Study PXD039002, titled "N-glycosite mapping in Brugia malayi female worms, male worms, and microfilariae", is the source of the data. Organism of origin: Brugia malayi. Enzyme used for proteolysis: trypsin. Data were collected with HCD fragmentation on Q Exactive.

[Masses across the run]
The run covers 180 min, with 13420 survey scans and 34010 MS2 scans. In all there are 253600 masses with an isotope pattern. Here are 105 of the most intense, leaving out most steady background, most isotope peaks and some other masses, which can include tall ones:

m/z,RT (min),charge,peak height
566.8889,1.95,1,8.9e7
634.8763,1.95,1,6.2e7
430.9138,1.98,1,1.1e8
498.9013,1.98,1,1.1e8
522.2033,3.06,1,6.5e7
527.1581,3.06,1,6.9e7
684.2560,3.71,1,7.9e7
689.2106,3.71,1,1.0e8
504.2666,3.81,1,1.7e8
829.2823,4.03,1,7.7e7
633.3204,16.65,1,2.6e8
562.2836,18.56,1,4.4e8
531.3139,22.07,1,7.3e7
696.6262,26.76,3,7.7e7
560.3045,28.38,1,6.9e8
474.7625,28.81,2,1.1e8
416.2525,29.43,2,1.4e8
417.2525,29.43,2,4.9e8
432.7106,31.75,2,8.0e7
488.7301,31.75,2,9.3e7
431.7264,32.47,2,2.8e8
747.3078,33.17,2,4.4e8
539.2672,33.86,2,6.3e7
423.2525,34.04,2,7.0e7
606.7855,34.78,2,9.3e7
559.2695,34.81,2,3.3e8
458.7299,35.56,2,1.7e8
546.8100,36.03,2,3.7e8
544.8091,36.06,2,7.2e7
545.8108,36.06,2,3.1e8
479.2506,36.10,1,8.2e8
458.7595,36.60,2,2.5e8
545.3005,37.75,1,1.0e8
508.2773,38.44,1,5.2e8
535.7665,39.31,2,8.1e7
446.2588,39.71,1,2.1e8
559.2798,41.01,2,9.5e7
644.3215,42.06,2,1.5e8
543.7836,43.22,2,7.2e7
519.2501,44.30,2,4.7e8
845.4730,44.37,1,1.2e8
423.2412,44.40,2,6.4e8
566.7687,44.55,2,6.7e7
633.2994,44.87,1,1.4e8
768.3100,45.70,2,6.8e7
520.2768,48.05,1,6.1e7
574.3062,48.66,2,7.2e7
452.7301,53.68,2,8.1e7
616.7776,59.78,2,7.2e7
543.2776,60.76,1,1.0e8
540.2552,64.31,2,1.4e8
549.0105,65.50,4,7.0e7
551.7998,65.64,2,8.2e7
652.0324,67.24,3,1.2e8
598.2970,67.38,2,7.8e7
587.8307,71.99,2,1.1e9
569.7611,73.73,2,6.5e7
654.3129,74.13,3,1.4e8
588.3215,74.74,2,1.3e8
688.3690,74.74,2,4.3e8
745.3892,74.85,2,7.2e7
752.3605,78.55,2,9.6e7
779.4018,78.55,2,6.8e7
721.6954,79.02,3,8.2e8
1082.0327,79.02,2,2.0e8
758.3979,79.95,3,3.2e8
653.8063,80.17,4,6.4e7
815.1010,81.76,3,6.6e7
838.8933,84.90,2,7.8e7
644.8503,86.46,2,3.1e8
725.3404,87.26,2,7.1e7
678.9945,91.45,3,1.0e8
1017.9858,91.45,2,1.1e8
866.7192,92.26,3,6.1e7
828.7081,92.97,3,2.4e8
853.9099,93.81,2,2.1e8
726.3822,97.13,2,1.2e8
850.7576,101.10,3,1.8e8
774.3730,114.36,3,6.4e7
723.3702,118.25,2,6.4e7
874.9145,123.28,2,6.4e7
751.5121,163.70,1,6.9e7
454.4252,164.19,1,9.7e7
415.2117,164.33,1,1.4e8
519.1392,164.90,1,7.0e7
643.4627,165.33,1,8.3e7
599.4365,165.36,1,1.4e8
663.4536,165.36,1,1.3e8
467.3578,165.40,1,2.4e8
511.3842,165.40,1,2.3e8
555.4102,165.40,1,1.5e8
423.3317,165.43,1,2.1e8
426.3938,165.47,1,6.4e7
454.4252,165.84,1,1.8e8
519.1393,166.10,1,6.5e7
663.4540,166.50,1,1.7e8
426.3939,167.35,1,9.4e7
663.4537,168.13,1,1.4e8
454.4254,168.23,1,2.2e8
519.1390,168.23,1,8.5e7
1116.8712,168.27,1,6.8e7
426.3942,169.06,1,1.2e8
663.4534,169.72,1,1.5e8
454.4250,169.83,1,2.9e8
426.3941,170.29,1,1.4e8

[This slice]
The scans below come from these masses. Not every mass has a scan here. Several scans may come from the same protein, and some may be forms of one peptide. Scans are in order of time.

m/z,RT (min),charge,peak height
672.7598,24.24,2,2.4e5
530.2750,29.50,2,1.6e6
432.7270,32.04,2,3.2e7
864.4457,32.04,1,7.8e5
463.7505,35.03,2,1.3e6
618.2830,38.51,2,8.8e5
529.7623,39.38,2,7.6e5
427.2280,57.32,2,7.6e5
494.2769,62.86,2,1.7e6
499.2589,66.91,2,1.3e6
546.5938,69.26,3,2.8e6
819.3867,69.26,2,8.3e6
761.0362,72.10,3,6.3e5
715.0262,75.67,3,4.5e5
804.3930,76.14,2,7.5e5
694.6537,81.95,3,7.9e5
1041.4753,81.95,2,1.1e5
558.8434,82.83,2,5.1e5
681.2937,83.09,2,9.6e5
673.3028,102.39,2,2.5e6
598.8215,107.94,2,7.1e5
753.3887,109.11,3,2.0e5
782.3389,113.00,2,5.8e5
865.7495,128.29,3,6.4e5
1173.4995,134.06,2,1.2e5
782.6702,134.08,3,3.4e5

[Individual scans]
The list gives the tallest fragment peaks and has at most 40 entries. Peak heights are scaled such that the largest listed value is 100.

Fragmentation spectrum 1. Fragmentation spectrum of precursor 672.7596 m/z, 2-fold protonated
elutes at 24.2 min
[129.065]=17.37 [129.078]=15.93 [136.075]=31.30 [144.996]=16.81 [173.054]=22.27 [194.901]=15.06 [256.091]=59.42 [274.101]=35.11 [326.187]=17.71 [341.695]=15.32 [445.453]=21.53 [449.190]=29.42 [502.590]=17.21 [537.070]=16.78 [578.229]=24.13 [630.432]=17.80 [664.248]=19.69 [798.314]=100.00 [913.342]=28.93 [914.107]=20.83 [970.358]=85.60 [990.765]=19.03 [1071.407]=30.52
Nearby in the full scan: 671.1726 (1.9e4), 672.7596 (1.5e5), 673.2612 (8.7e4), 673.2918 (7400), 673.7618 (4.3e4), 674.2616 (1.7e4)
Putative peptide: DGTTGDGYENC[Carbamidomethyl]R
Est. probability: 0.99
Alternative assignments: n/a
Source protein: BMA-NID-1, isoform d (bma-nid-1, A0A0J9XW05)
Fragment ions: y3 = 449.190, y4 = 578.229, y6 = 798.314, y7 = 913.342, y8 = 970.358, y9 = 1071.407, b2 = 173.054, b3 = 274.101, b3-H2O = 256.091, p-NH3 2+ = 664.248, immonium Y = 136.075

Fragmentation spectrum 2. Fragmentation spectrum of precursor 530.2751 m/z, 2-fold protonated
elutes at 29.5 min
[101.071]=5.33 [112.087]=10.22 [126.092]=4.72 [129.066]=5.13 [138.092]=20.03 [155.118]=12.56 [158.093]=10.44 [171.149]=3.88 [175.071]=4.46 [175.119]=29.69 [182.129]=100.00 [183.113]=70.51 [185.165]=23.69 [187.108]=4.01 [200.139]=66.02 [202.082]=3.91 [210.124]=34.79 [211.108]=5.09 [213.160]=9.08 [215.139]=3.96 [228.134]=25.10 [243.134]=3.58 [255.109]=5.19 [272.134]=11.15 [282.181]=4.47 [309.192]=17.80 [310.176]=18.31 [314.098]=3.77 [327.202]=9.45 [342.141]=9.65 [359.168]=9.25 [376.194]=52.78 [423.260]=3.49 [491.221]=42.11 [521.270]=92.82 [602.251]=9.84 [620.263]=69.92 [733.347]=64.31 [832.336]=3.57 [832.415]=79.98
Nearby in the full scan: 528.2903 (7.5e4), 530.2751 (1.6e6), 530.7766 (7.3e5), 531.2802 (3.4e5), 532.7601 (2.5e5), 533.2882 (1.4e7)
Putative peptide: QVVIEDSNR
Est. probability: 0.99
Alternative assignments: n/a
Source protein: BMA-NID-1, isoform d (bma-nid-1, A0A0J9XW05)
Fragment ions: y1 = 175.119, y3 = 376.194, y4 = 491.221, y5 = 620.263, y6 = 733.347, y7 = 832.415, b2 = 228.134, b3 = 327.202, y1-NH3 = 158.093, y2-NH3 = 272.134, y3-NH3 = 359.168, y5-H2O = 602.251, b2-H2O = 210.124, b2-NH3 = 211.108, b3-H2O = 309.192, b3-NH3 = 310.176, b4-NH3 = 423.260, a1 = 101.071, a2 = 200.139, p-H2O 2+ = 521.270, VI-CO internal = 185.165, SN internal = 202.082, VI internal = 213.160, IE-CO internal = 215.139, IE internal = 243.134, immonium R-NH3 = 112.087

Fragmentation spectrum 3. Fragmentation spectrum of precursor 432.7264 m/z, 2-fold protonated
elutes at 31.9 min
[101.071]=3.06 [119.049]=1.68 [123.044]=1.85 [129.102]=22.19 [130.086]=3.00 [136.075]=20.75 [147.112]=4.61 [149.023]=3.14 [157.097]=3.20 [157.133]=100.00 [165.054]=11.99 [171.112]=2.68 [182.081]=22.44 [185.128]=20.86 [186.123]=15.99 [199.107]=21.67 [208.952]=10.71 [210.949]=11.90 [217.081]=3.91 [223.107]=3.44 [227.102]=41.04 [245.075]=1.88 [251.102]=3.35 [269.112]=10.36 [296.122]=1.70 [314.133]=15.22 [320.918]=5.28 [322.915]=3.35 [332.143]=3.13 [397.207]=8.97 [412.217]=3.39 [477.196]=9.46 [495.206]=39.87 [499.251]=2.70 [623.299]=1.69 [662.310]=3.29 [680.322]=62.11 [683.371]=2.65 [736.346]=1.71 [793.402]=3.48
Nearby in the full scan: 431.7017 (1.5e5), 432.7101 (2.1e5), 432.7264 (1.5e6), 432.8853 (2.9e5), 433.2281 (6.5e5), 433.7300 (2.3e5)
Putative peptide: ALGKPESY
Est. probability: 0.99
Alternative assignments: n/a
Source protein: Macrophage migration inhibitory factor homolog (Bm1_28435, P91850)
Fragment ions: y1 = 182.081, y2 = 269.112, y4 = 495.206, y5 = 623.299, y6 = 680.322, y7 = 793.402, y7 2+ = 397.207, b2 = 185.128, b7 = 683.371, y2-H2O = 251.102, y4-H2O = 477.196, y6-H2O = 662.310, a2 = 157.133, LG internal = 171.112, GK internal = 186.123, PE-CO internal = 199.107, ES internal = 217.081, PE internal = 227.102, PES-H2O internal = 296.122, PES internal = 314.133, GKPE internal = 412.217, immonium Y = 136.075

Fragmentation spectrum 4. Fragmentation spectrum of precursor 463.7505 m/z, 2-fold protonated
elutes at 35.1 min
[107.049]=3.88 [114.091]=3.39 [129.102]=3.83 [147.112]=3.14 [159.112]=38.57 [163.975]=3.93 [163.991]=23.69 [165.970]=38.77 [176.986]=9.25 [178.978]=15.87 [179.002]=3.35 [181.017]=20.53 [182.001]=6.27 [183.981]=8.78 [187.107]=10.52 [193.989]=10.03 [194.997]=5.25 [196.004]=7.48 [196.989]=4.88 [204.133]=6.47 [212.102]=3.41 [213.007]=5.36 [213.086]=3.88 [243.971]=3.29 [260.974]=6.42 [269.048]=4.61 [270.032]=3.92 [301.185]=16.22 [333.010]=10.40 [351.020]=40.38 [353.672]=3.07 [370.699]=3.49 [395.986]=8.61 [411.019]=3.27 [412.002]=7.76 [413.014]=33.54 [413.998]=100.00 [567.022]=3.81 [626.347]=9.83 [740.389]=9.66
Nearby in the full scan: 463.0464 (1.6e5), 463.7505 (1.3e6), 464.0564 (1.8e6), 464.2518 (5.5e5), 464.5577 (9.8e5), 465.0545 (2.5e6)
Putative peptide: SVNPDLPGK
Est. probability: 0.99
Alternative assignments: n/a
Source protein: BMA-NID-1, isoform d (bma-nid-1, A0A0J9XW05)
Fragment ions: y1 = 147.112, y2 = 204.133, y3 = 301.185, y6 = 626.347, y7 = 740.389, y7 2+ = 370.699, b2 = 187.107, y1-H2O = 129.102, a2 = 159.112

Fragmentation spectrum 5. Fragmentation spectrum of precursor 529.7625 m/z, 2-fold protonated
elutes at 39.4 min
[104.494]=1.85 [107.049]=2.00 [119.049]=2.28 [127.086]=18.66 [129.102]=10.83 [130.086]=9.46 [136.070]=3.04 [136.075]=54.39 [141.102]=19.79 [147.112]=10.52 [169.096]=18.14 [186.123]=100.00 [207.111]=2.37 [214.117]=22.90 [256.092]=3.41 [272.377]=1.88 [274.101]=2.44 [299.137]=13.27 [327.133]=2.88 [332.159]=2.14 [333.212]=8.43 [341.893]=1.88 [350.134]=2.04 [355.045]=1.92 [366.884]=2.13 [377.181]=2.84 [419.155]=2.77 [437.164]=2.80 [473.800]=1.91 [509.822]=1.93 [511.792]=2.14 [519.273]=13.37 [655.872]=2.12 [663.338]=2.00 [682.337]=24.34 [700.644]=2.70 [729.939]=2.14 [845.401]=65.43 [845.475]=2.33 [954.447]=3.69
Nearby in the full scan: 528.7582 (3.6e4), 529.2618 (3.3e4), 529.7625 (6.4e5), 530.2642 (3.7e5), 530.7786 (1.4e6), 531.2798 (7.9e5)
Putative peptide: NVYYADSVK
Est. probability: 0.99
Alternative assignments: n/a
Source protein: BMA-NID-1, isoform d (bma-nid-1, A0A0J9XW05)
Fragment ions: y1 = 147.112, y3 = 333.212, y5 = 519.273, y6 = 682.337, y7 = 845.401, b2 = 214.117, b3 = 377.181, y1-H2O = 129.102, y1-NH3 = 130.086, a2 = 186.123, ADS-H2O internal = 256.092, ADS internal = 274.101, YY-CO internal = 299.137, YY internal = 327.133, YAD internal = 350.134, YADS internal = 437.164, immonium Y = 136.075

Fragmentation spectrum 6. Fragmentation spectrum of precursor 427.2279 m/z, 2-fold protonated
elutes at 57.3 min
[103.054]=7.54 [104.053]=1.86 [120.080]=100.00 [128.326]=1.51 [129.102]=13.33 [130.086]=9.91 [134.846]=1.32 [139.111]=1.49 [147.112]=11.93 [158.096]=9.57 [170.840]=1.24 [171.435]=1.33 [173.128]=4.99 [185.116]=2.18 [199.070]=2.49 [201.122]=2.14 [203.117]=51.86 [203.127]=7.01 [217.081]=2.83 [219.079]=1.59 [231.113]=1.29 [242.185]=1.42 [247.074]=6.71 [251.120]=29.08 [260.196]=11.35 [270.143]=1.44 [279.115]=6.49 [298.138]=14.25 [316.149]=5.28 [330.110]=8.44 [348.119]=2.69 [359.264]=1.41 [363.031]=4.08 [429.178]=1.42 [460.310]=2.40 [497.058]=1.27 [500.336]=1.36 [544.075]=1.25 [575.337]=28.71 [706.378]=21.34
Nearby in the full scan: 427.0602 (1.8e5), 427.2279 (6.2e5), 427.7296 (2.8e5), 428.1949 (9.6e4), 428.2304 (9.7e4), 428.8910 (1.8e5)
Putative peptide: FMDTVLK
Est. probability: 0.99
Alternative assignments: n/a
Source protein: BMA-NID-1, isoform d (bma-nid-1, A0A0J9XW05)
Fragment ions: y1 = 147.112, y2 = 260.196, y3 = 359.264, y4 = 460.310, y5 = 575.337, y6 = 706.378, b2 = 279.115, y1-H2O = 129.102, y1-NH3 = 130.086, y2-H2O = 242.185, a2 = 251.120, TV-CO internal = 173.128, DT-H2O internal = 199.070, TV internal = 201.122, DT internal = 217.081, MD-CO internal = 219.079, MD internal = 247.074, DTV-H2O internal = 298.138, DTV internal = 316.149, MDT-H2O internal = 330.110, MDT internal = 348.119, immonium M = 104.053, immonium F = 120.080

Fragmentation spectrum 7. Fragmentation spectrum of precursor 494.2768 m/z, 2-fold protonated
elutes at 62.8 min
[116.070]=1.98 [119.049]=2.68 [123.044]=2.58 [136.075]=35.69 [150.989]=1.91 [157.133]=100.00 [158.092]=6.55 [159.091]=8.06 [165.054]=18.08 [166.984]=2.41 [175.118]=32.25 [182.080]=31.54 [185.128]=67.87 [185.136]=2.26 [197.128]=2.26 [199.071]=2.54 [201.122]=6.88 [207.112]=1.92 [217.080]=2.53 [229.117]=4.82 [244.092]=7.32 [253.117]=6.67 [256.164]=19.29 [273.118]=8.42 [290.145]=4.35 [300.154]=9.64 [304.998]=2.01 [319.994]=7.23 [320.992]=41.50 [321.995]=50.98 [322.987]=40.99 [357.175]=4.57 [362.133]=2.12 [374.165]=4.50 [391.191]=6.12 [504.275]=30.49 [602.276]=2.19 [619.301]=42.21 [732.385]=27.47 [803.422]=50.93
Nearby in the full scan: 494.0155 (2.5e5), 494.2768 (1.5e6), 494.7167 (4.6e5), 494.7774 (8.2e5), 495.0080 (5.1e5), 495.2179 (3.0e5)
Putative peptide: ALAIDLTDR
Est. probability: 0.99
Alternative assignments: n/a
Source protein: BMA-NID-1, isoform d (bma-nid-1, A0A0J9XW05)
Fragment ions: y1 = 175.118, y2 = 290.145, y3 = 391.191, y4 = 504.275, y5 = 619.301, y6 = 732.385, y7 = 803.422, b2 = 185.128, b3 = 256.164, y1-NH3 = 158.092, y2-NH3 = 273.118, y3-NH3 = 374.165, y5-NH3 = 602.276, a2 = 157.133, TD-H2O internal = 199.071, ID-CO internal = 201.122, TD internal = 217.080, ID internal = 229.117, AID internal = 300.154

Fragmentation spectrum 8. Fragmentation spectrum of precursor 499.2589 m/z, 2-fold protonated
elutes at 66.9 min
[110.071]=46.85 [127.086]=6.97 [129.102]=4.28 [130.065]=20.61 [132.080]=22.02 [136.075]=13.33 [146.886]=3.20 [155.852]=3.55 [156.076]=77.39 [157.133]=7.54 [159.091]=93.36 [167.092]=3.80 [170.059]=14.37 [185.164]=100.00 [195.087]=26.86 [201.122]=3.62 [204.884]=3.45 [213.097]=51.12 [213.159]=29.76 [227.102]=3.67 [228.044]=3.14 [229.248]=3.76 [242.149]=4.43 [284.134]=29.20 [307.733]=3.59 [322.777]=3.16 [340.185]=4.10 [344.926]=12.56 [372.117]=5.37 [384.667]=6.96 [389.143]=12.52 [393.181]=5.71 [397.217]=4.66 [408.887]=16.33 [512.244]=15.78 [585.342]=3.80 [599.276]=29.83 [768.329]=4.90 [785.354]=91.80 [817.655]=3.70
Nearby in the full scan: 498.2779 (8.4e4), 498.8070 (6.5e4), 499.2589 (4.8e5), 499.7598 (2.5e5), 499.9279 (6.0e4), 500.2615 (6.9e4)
Putative peptide: IVWSDIAGH
Est. probability: 0.99
Alternative assignments: n/a
Source protein: BMA-NID-1, isoform d (bma-nid-1, A0A0J9XW05)
Fragment ions: y1 = 156.076, y2 = 213.097, y3 = 284.134, y4 = 397.217, y5 = 512.244, y6 = 599.276, y7 = 785.354, y7 2+ = 393.181, b2 = 213.159, y2-H2O = 195.087, a2 = 185.164, IAG internal = 242.149, WSD internal = 389.143, immonium H = 110.071, immonium W = 159.091

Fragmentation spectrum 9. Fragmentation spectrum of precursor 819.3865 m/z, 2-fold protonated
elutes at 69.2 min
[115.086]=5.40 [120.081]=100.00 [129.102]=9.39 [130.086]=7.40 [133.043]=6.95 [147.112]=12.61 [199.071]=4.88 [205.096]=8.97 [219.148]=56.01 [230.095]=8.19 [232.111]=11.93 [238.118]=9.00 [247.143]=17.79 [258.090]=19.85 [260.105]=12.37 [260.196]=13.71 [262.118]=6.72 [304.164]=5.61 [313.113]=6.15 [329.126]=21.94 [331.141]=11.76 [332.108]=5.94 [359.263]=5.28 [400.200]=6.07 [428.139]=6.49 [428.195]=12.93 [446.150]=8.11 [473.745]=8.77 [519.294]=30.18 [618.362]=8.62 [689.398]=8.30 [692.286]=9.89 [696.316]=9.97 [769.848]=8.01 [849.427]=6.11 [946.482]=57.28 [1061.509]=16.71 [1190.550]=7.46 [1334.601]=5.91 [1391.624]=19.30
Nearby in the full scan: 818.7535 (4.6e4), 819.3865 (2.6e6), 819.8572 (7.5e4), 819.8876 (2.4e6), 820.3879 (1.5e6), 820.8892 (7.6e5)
Putative peptide: VFGGSEDPC[Carbamidomethyl]AVC[Carbamidomethyl]VLK
Est. probability: 0.99
Alternative assignments: n/a
Source protein: Macrophage migration inhibitory factor homolog (Bm1_28435, P91850)
Fragment ions: y1 = 147.112, y2 = 260.196, y3 = 359.263, y4 = 519.294, y5 = 618.362, y6 = 689.398, y7 = 849.427, y8 = 946.482, y8 2+ = 473.745, y9 = 1061.509, y10 = 1190.550, y12 = 1334.601, y13 = 1391.624, y13 2+ = 696.316, y14 2+ = 769.848, b2 = 247.143, b3 = 304.164, b7 = 692.286, y1-H2O = 129.102, y1-NH3 = 130.086, a2 = 219.148, FG internal = 205.096, PC[Carbamidomethyl]-CO internal = 230.095, VC[Carbamidomethyl]-CO internal = 232.111, PC[Carbamidomethyl] internal = 258.090, VC[Carbamidomethyl] internal = 260.105, FGG internal = 262.118, PC[Carbamidomethyl]A internal = 329.126, C[Carbamidomethyl]AV internal = 331.141, SED internal = 332.108, PC[Carbamidomethyl]AV internal = 428.195, immonium F = 120.081, immonium C(cam) = 133.043

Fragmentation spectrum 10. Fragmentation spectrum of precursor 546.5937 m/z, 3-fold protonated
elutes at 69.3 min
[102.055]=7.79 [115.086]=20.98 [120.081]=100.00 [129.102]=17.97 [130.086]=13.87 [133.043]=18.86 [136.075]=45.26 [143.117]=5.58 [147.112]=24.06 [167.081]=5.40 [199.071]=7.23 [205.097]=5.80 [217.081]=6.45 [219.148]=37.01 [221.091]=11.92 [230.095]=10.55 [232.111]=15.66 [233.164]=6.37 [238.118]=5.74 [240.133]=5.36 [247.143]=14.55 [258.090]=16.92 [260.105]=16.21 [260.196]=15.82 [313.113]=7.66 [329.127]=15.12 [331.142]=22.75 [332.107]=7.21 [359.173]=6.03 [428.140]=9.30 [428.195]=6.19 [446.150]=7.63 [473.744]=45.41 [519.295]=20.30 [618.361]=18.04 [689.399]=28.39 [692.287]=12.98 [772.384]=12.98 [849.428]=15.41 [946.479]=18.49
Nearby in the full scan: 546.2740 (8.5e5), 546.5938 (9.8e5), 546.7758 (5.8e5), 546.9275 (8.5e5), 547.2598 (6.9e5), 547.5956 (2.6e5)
The same neutral mass as scan 9, at another charge and at about the same time. The peaks in common include scan 9's y1, y2, y4, y5, y6, y7, y8 and y8 2+.
Putative peptide: VFGGSEDPC[Carbamidomethyl]AVC[Carbamidomethyl]VLK
Est. probability: 0.99
Alternative assignments: n/a
Source protein: Macrophage migration inhibitory factor homolog (Bm1_28435, P91850)
Fragment ions: y1 = 147.112, y2 = 260.196, y4 = 519.295, y5 = 618.361, y6 = 689.399, y7 = 849.428, y8 = 946.479, y8 2+ = 473.744, b2 = 247.143, b7 = 692.287, y1-H2O = 129.102, y1-NH3 = 130.086, a2 = 219.148, SE-H2O internal = 199.071, FG internal = 205.097, SE internal = 217.081, PC[Carbamidomethyl]-CO internal = 230.095, VC[Carbamidomethyl]-CO internal = 232.111, PC[Carbamidomethyl] internal = 258.090, VC[Carbamidomethyl] internal = 260.105, PC[Carbamidomethyl]A internal = 329.127, C[Carbamidomethyl]AV internal = 331.142, SED internal = 332.107, VC[Carbamidomethyl]V internal = 359.173, PC[Carbamidomethyl]AV internal = 428.195, immonium E = 102.055, immonium F = 120.081, immonium C(cam) = 133.043

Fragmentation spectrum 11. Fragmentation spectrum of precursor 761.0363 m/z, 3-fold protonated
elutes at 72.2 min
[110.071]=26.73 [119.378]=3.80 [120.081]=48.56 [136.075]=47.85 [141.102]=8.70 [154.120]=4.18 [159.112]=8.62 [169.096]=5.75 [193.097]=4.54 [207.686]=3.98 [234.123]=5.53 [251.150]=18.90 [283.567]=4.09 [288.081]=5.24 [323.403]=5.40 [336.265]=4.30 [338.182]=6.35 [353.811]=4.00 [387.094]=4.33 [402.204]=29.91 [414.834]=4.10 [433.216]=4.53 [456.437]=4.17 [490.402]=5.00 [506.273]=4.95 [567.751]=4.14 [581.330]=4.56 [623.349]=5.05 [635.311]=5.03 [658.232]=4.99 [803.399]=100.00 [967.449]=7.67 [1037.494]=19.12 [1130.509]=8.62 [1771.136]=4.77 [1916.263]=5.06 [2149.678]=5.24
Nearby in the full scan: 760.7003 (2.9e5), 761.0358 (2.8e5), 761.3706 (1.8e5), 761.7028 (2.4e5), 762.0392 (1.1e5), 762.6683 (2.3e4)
Putative peptide: IHSVSVN[Deamidated]GDGYISFPATTGGSGR with an M+1 precursor
Est. probability: 0.90
Alternative assignments: n/a
Source protein: BMA-NID-1, isoform d (bma-nid-1, A0A0J9XW05)
Fragment ions: y5 = 433.216, y7 = 635.311, y9 = 803.399, y9 2+ = 402.204, y11 = 1037.494, b2 = 251.150, b3 = 338.182, b6 = 623.349, b10 = 967.449, b11 = 1130.509, b5-H2O = 506.273, PA-CO internal = 141.102, PA internal = 169.096, N[Deamidated]GD internal = 288.081, immonium H = 110.071, immonium F = 120.081, immonium Y = 136.075

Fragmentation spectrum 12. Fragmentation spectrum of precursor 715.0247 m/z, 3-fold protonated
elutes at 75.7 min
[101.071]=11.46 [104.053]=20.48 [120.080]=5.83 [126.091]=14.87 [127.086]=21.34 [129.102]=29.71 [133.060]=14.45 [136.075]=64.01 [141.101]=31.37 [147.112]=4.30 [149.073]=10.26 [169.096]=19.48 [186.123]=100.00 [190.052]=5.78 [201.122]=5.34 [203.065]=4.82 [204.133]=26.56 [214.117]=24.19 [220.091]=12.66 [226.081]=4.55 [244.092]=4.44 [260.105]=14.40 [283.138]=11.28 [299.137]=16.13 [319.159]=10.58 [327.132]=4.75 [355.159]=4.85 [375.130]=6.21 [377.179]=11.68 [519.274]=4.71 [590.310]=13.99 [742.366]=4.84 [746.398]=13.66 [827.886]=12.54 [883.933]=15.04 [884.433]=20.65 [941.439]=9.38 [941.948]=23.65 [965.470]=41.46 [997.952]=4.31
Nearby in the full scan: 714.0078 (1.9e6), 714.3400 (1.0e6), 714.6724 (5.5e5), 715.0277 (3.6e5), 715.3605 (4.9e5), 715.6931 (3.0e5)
Against scan 5, this peptide measures about 1084.54 Da heavier. Shared peaks include that scan's b2, b3 and y1.
Putative peptide: NVYYADSVKDEIGVASLDGK
Est. probability: 0.90
Alternative assignments: n/a
Source protein: BMA-NID-1, isoform d (bma-nid-1, A0A0J9XW05)
Fragment ions: y1 = 147.112, y2 = 204.133, y3 = 319.159, y5 = 519.274, y6 = 590.310, y8 = 746.398, y17 2+ = 883.933, y18 2+ = 965.470, b2 = 214.117, b3 = 377.179, y1-H2O = 129.102, a2 = 186.123, SL internal = 201.122, DS internal = 203.065, YY-CO internal = 299.137, YY internal = 327.132, immonium Y = 136.075, y17 2+ isotope = 884.433

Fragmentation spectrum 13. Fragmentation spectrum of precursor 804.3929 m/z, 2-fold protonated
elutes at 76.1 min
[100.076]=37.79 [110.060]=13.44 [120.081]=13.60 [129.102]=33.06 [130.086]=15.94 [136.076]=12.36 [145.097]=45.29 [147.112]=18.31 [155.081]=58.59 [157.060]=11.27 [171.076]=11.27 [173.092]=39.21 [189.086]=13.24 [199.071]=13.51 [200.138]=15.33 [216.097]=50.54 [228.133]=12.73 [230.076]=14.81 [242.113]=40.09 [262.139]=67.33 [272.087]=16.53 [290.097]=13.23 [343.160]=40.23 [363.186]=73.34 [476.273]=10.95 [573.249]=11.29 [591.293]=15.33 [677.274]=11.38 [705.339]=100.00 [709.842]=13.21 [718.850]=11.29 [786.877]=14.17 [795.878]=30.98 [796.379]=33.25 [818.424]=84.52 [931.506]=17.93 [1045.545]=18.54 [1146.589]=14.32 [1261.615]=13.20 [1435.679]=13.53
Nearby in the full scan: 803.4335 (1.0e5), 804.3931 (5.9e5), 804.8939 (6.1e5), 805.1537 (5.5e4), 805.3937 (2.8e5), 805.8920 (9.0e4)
Putative peptide: ATSSDTNLLNDLTDK
Est. probability: 0.99
Alternative assignments: n/a
Source protein: BMA-NID-1, isoform d (bma-nid-1, A0A0J9XW05)
Fragment ions: y1 = 147.112, y2 = 262.139, y3 = 363.186, y4 = 476.273, y5 = 591.293, y6 = 705.339, y7 = 818.424, y8 = 931.506, y9 = 1045.545, y10 = 1146.589, y11 = 1261.615, y13 = 1435.679, b2 = 173.092, b7 = 677.274, y1-H2O = 129.102, y1-NH3 = 130.086, y13-NH3 2+ = 709.842, b2-H2O = 155.081, b3-H2O = 242.113, a2 = 145.097, p-NH3 2+ = 795.878, TS-H2O internal = 171.076, TS internal = 189.086, NL-CO internal = 200.138, TN internal = 216.097, NL internal = 228.133, ND internal = 230.076, SSD-H2O internal = 272.087, SSD internal = 290.097, LND internal = 343.160, p-NH3 2+ isotope = 796.379

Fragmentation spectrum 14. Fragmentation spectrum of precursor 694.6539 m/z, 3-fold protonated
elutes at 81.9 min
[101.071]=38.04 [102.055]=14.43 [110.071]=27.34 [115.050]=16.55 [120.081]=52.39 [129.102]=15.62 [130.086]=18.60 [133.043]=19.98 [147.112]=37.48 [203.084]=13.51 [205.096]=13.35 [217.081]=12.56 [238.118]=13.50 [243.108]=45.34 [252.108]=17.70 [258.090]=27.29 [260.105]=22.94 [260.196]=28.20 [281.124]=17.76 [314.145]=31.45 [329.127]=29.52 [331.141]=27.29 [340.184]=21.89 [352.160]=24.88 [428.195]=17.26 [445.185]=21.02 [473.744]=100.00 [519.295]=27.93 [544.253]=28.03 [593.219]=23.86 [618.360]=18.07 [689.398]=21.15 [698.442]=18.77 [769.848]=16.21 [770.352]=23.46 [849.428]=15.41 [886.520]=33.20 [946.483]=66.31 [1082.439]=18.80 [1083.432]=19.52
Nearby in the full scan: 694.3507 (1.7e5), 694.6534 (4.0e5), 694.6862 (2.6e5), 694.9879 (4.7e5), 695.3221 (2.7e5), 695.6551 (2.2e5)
Against scan 10, this peptide measures about 444.18 Da heavier. The peaks in common include that scan's y1, y2, y4, y5, y6, y7, y8 and y8 2+.
Putative peptide: GGQAMVFGGSEDPC[Carbamidomethyl]AVC[Carbamidomethyl]VLK
Est. probability: 0.99
Alternative assignments: n/a
Source protein: Macrophage migration inhibitory factor homolog (Bm1_28435, P91850)
Fragment ions: y1 = 147.112, y2 = 260.196, y4 = 519.295, y5 = 618.360, y6 = 689.398, y7 = 849.428, y8 = 946.483, y8 2+ = 473.744, y14 2+ = 769.848, b2 = 115.050, b3 = 243.108, b4 = 314.145, b5 = 445.185, b6 = 544.253, y1-H2O = 129.102, y1-NH3 = 130.086, AM internal = 203.084, FG internal = 205.096, SE internal = 217.081, PC[Carbamidomethyl] internal = 258.090, VC[Carbamidomethyl] internal = 260.105, PC[Carbamidomethyl]A internal = 329.127, QAM internal = 331.141, PC[Carbamidomethyl]AV internal = 428.195, immonium Q = 101.071, immonium E = 102.055, immonium F = 120.081, immonium C(cam) = 133.043, y14 2+ isotope = 770.352

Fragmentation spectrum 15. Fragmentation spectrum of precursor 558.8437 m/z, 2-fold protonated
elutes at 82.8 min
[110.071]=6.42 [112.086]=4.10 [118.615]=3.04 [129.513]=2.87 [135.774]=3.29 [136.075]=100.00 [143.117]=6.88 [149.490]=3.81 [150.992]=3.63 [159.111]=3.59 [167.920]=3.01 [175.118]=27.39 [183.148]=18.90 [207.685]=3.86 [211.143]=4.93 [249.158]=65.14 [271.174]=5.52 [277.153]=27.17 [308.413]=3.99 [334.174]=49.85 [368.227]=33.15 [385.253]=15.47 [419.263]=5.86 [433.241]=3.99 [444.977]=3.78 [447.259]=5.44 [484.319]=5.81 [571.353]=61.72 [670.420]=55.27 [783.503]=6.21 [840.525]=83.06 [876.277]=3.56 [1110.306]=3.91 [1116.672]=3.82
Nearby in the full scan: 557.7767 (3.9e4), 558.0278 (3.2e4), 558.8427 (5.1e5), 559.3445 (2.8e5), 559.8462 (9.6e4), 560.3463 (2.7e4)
Putative peptide: LYGLVSVPLR
Est. probability: 0.99
Alternative assignments: n/a
Source protein: BMA-NID-1, isoform d (bma-nid-1, A0A0J9XW05)
Fragment ions: y1 = 175.118, y3 = 385.253, y4 = 484.319, y5 = 571.353, y6 = 670.420, y7 = 783.503, y8 = 840.525, b2 = 277.153, b3 = 334.174, b4 = 447.259, y2-NH3 = 271.174, y3-NH3 = 368.227, a2 = 249.158, a4 = 419.263, p = 1116.672, PL-CO internal = 183.148, PL internal = 211.143, YGLV internal = 433.241, immonium R-NH3 = 112.086, immonium Y = 136.075

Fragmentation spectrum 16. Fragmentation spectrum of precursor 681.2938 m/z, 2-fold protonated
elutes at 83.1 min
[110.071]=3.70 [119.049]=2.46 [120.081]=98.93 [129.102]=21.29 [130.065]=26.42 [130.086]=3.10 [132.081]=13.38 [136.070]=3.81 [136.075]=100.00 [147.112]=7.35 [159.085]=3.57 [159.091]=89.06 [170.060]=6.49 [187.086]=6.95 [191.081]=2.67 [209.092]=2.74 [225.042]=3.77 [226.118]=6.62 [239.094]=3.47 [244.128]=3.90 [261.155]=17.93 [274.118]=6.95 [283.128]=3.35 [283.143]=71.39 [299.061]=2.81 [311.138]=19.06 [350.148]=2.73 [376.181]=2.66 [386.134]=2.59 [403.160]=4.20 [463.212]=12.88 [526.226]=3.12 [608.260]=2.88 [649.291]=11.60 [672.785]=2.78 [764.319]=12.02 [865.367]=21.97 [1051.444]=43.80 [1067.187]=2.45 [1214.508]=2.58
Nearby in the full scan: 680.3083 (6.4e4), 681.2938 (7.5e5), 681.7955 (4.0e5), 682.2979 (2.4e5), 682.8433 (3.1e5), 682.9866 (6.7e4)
Putative peptide: FYWTDWSDNK
Est. probability: 0.99
Alternative assignments: n/a
Source protein: BMA-NID-1, isoform d (bma-nid-1, A0A0J9XW05)
Fragment ions: y1 = 147.112, y2 = 261.155, y3 = 376.181, y4 = 463.212, y5 = 649.291, y6 = 764.319, y7 = 865.367, y8 = 1051.444, y8 2+ = 526.226, y9 = 1214.508, b2 = 311.138, y1-H2O = 129.102, y1-NH3 = 130.086, y2-NH3 = 244.128, a2 = 283.143, WS internal = 274.118, YW internal = 350.148, WTD internal = 403.160, immonium F = 120.081, immonium Y = 136.075, immonium W = 159.091

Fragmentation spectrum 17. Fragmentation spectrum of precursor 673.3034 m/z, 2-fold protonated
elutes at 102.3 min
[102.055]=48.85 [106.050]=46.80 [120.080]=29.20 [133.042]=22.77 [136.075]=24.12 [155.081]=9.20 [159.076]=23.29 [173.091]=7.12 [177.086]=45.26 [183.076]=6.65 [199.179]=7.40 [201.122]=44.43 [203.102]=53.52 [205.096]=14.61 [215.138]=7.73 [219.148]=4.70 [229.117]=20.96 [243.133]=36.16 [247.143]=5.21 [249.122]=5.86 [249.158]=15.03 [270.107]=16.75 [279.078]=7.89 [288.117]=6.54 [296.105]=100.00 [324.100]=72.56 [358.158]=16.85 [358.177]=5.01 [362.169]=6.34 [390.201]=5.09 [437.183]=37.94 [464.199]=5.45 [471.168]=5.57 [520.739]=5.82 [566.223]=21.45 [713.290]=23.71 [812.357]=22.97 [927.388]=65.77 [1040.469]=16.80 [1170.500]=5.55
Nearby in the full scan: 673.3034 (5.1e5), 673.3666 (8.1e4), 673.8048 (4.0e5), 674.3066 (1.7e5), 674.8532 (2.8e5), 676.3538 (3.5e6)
Putative peptide: C[Carbamidomethyl]YIEFVDIEAS
Est. probability: 0.99
Alternative assignments: n/a
Source protein: Macrophage migration inhibitory factor homolog (Bm1_28435, P91850)
Fragment ions: y1 = 106.050, y2 = 177.086, b2 = 324.100, b3 = 437.183, b4 = 566.223, b5 = 713.290, b6 = 812.357, b7 = 927.388, b8 = 1040.469, y2-H2O = 159.076, y3-H2O = 288.117, a1 = 133.042, a2 = 296.105, DI-CO internal = 201.122, IE-CO internal = 215.138, FV-CO internal = 219.148, DI internal = 229.117, IE internal = 243.133, FV internal = 247.143, DIE internal = 358.158, FVD internal = 362.169, IEF internal = 390.201, immonium E = 102.055, immonium F = 120.080, immonium Y = 136.075

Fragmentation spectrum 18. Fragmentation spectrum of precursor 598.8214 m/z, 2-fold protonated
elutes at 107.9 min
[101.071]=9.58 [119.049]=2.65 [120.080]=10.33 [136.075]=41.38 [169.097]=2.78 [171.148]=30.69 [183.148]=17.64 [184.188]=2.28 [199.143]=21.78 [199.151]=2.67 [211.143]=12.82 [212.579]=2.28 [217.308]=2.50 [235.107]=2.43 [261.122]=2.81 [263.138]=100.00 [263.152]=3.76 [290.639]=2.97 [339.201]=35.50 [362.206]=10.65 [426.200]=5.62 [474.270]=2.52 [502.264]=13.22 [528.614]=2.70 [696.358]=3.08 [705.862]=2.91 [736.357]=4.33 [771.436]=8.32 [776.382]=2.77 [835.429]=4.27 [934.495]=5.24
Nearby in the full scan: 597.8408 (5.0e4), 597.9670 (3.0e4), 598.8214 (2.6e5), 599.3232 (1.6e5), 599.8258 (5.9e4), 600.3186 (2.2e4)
Putative peptide: VVYAPLQYPF
Est. probability: 0.65
Alternative assignments: n/a
Source protein: BMA-NID-1, isoform d (bma-nid-1, A0A0J9XW05), if the peptide is right
Fragment ions: y2 = 263.138, y3 = 426.200, y7 = 835.429, b2 = 199.143, b3 = 362.206, b7 = 771.436, b8 = 934.495, a2 = 171.148, AP internal = 169.097, PL-CO internal = 183.148, PL internal = 211.143, YA internal = 235.107, YP internal = 261.122, PLQ internal = 339.201, PLQY internal = 502.264, immonium Q = 101.071, immonium F = 120.080, immonium Y = 136.075

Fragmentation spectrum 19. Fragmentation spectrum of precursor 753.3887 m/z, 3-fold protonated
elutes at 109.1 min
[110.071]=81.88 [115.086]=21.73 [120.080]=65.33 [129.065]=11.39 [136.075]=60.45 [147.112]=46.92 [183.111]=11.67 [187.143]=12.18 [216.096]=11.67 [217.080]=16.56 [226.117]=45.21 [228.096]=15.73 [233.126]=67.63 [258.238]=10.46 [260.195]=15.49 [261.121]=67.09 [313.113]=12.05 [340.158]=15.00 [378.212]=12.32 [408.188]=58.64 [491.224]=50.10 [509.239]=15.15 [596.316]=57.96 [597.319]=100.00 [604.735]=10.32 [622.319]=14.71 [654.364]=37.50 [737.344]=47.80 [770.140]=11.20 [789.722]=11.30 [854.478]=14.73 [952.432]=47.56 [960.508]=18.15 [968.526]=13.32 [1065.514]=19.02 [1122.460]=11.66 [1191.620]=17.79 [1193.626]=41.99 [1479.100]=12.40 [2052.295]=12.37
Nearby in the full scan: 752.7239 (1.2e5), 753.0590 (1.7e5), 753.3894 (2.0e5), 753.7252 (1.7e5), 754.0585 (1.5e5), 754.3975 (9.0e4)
Putative peptide: PYFTIDTNIPQNSISSAFLK with an M+2 precursor
Est. probability: 0.90
Alternative assignments: n/a
Source protein: Macrophage migration inhibitory factor homolog (Bm1_28435, P91850)
Fragment ions: y1 = 147.112, y2 = 260.195, y11 = 1191.620, y11 2+ = 596.316, b2 = 261.121, b3 = 408.188, b4 = 509.239, b5 = 622.319, b6 = 737.344, b8 = 952.432, b9 = 1065.514, b4-H2O = 491.224, a2 = 233.126, TN internal = 216.096, DT internal = 217.080, PQ internal = 226.117, PQN internal = 340.158, immonium F = 120.080, immonium Y = 136.075

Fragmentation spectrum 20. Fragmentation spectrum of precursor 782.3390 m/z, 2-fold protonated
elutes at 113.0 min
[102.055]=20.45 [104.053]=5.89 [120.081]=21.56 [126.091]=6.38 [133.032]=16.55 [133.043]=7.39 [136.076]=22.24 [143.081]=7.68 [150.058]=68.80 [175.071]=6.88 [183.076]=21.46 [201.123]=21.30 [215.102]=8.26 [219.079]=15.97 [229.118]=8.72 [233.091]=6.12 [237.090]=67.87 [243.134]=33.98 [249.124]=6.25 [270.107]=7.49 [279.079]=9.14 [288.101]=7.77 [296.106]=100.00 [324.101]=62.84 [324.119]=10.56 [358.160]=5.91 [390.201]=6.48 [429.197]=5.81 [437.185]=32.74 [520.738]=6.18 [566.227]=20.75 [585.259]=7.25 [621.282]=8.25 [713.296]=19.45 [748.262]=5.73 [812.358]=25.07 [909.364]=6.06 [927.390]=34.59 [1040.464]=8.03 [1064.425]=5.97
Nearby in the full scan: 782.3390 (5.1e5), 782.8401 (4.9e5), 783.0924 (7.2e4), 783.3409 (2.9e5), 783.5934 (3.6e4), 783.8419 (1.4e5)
Compared with scan 17, the neutral mass is about 218.07 Da heavier. Recurring here: scan 17's b2, b3, b4, b5, b6, b7 and b8. Shifted by that mass: scan 17's y1 to 324.119 (y3 here).
Putative peptide: C[Carbamidomethyl]YIEFVDIEASSM
Est. probability: 0.99
Alternative assignments: n/a
Source protein: Macrophage migration inhibitory factor homolog (Bm1_28435, P91850)
Fragment ions: y1 = 150.058, y2 = 237.090, y3 = 324.119, b2 = 324.101, b3 = 437.185, b4 = 566.227, b5 = 713.296, b6 = 812.358, b7 = 927.390, b8 = 1040.464, y2-H2O = 219.079, a1 = 133.043, a2 = 296.106, SS internal = 175.071, DI-CO internal = 201.123, VD internal = 215.102, DI internal = 229.118, IE internal = 243.134, DIE internal = 358.160, IEF internal = 390.201, DIEA internal = 429.197, immonium E = 102.055, immonium M = 104.053, immonium F = 120.081, immonium Y = 136.076

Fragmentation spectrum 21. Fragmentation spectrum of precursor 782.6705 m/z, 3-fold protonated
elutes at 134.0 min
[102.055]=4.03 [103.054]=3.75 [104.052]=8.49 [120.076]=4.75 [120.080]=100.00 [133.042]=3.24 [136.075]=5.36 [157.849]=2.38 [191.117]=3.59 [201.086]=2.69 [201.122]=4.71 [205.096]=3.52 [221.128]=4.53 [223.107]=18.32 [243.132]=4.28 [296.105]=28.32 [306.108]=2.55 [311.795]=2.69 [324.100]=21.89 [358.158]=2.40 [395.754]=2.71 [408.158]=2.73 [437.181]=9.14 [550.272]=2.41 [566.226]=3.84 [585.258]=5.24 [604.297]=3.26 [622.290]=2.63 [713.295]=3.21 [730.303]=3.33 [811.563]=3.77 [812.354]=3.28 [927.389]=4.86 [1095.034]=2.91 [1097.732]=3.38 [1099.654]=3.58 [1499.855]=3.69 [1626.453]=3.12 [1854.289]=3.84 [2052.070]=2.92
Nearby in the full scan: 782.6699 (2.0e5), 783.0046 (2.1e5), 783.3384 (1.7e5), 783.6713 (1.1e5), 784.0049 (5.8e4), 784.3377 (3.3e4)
Compared with scan 20, the neutral mass is about 782.33 Da heavier. The peaks in common include scan 20's b2, b3, b4, b5, b6 and b7.
Putative peptide: C[Carbamidomethyl]YIEFVDIEASSMAFN[Deamidated]GSTFG
Est. probability: 0.90
Alternative assignments: n/a
Source protein: Macrophage migration inhibitory factor homolog (Bm1_28435, P91850)
Fragment ions: y2 = 223.107, y7 = 730.303, b2 = 324.100, b3 = 437.181, b4 = 566.226, b5 = 713.295, b6 = 812.354, b7 = 927.389, y2-H2O = 205.096, a1 = 133.042, a2 = 296.105, EA internal = 201.086, IE internal = 243.132, SSM internal = 306.108, DIE internal = 358.158, immonium E = 102.055, immonium M = 104.052, immonium F = 120.080, immonium Y = 136.075

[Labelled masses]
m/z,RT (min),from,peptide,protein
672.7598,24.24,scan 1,DGTTGDGYENC[Carbamidomethyl]R,bma-nid-1
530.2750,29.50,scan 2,QVVIEDSNR,bma-nid-1
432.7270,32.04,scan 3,ALGKPESY,Bm1_28435
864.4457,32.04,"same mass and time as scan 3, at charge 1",ALGKPESY,Bm1_28435
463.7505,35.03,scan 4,SVNPDLPGK,bma-nid-1
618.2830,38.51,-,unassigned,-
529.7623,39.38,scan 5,NVYYADSVK,bma-nid-1
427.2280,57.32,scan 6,FMDTVLK,bma-nid-1
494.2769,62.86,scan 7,ALAIDLTDR,bma-nid-1
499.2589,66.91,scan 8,IVWSDIAGH,bma-nid-1
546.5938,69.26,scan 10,VFGGSEDPC[Carbamidomethyl]AVC[Carbamidomethyl]VLK,Bm1_28435
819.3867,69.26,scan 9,VFGGSEDPC[Carbamidomethyl]AVC[Carbamidomethyl]VLK,Bm1_28435
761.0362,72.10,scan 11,IHSVSVN[Deamidated]GDGYISFPATTGGSGR with an M+1 precursor,bma-nid-1
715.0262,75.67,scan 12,NVYYADSVKDEIGVASLDGK,bma-nid-1
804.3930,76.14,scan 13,ATSSDTNLLNDLTDK,bma-nid-1
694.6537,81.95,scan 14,GGQAMVFGGSEDPC[Carbamidomethyl]AVC[Carbamidomethyl]VLK,Bm1_28435
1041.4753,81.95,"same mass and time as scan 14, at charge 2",GGQAMVFGGSEDPC[Carbamidomethyl]AVC[Carbamidomethyl]VLK,Bm1_28435
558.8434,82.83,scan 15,LYGLVSVPLR,bma-nid-1
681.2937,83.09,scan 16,FYWTDWSDNK,bma-nid-1
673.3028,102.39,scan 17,C[Carbamidomethyl]YIEFVDIEAS,Bm1_28435
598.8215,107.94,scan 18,VVYAPLQYPF (uncertain),"bma-nid-1, if the peptide is right"
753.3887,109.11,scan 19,PYFTIDTNIPQNSISSAFLK with an M+2 precursor,Bm1_28435
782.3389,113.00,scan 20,C[Carbamidomethyl]YIEFVDIEASSM,Bm1_28435
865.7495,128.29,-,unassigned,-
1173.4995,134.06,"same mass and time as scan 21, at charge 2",C[Carbamidomethyl]YIEFVDIEASSMAFN[Deamidated]GSTFG,Bm1_28435
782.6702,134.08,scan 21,C[Carbamidomethyl]YIEFVDIEASSMAFN[Deamidated]GSTFG,Bm1_28435

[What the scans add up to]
- Scans 1, 2, 4, 5, 6, 7, 8, 11, 12, 13, 15 and 16: 12 peptides of BMA-NID-1, isoform d (bma-nid-1, A0A0J9XW05). These scans cover residues 105-119, 854-862, 1214-1225, 1331-1339, 1361-1369, 1384-1390, 1403-1422, 1437-1445 and 1533-1575 of its 1612 residues. Scan 18 may belong here too.
- Scans 3, 9, 10, 14, 17, 19, 20 and 21: 7 peptides of Macrophage migration inhibitory factor homolog (Bm1_28435, P91850). These scans cover residues 2-21, 30-37, 44-63 and 95-115 of its 115 residues.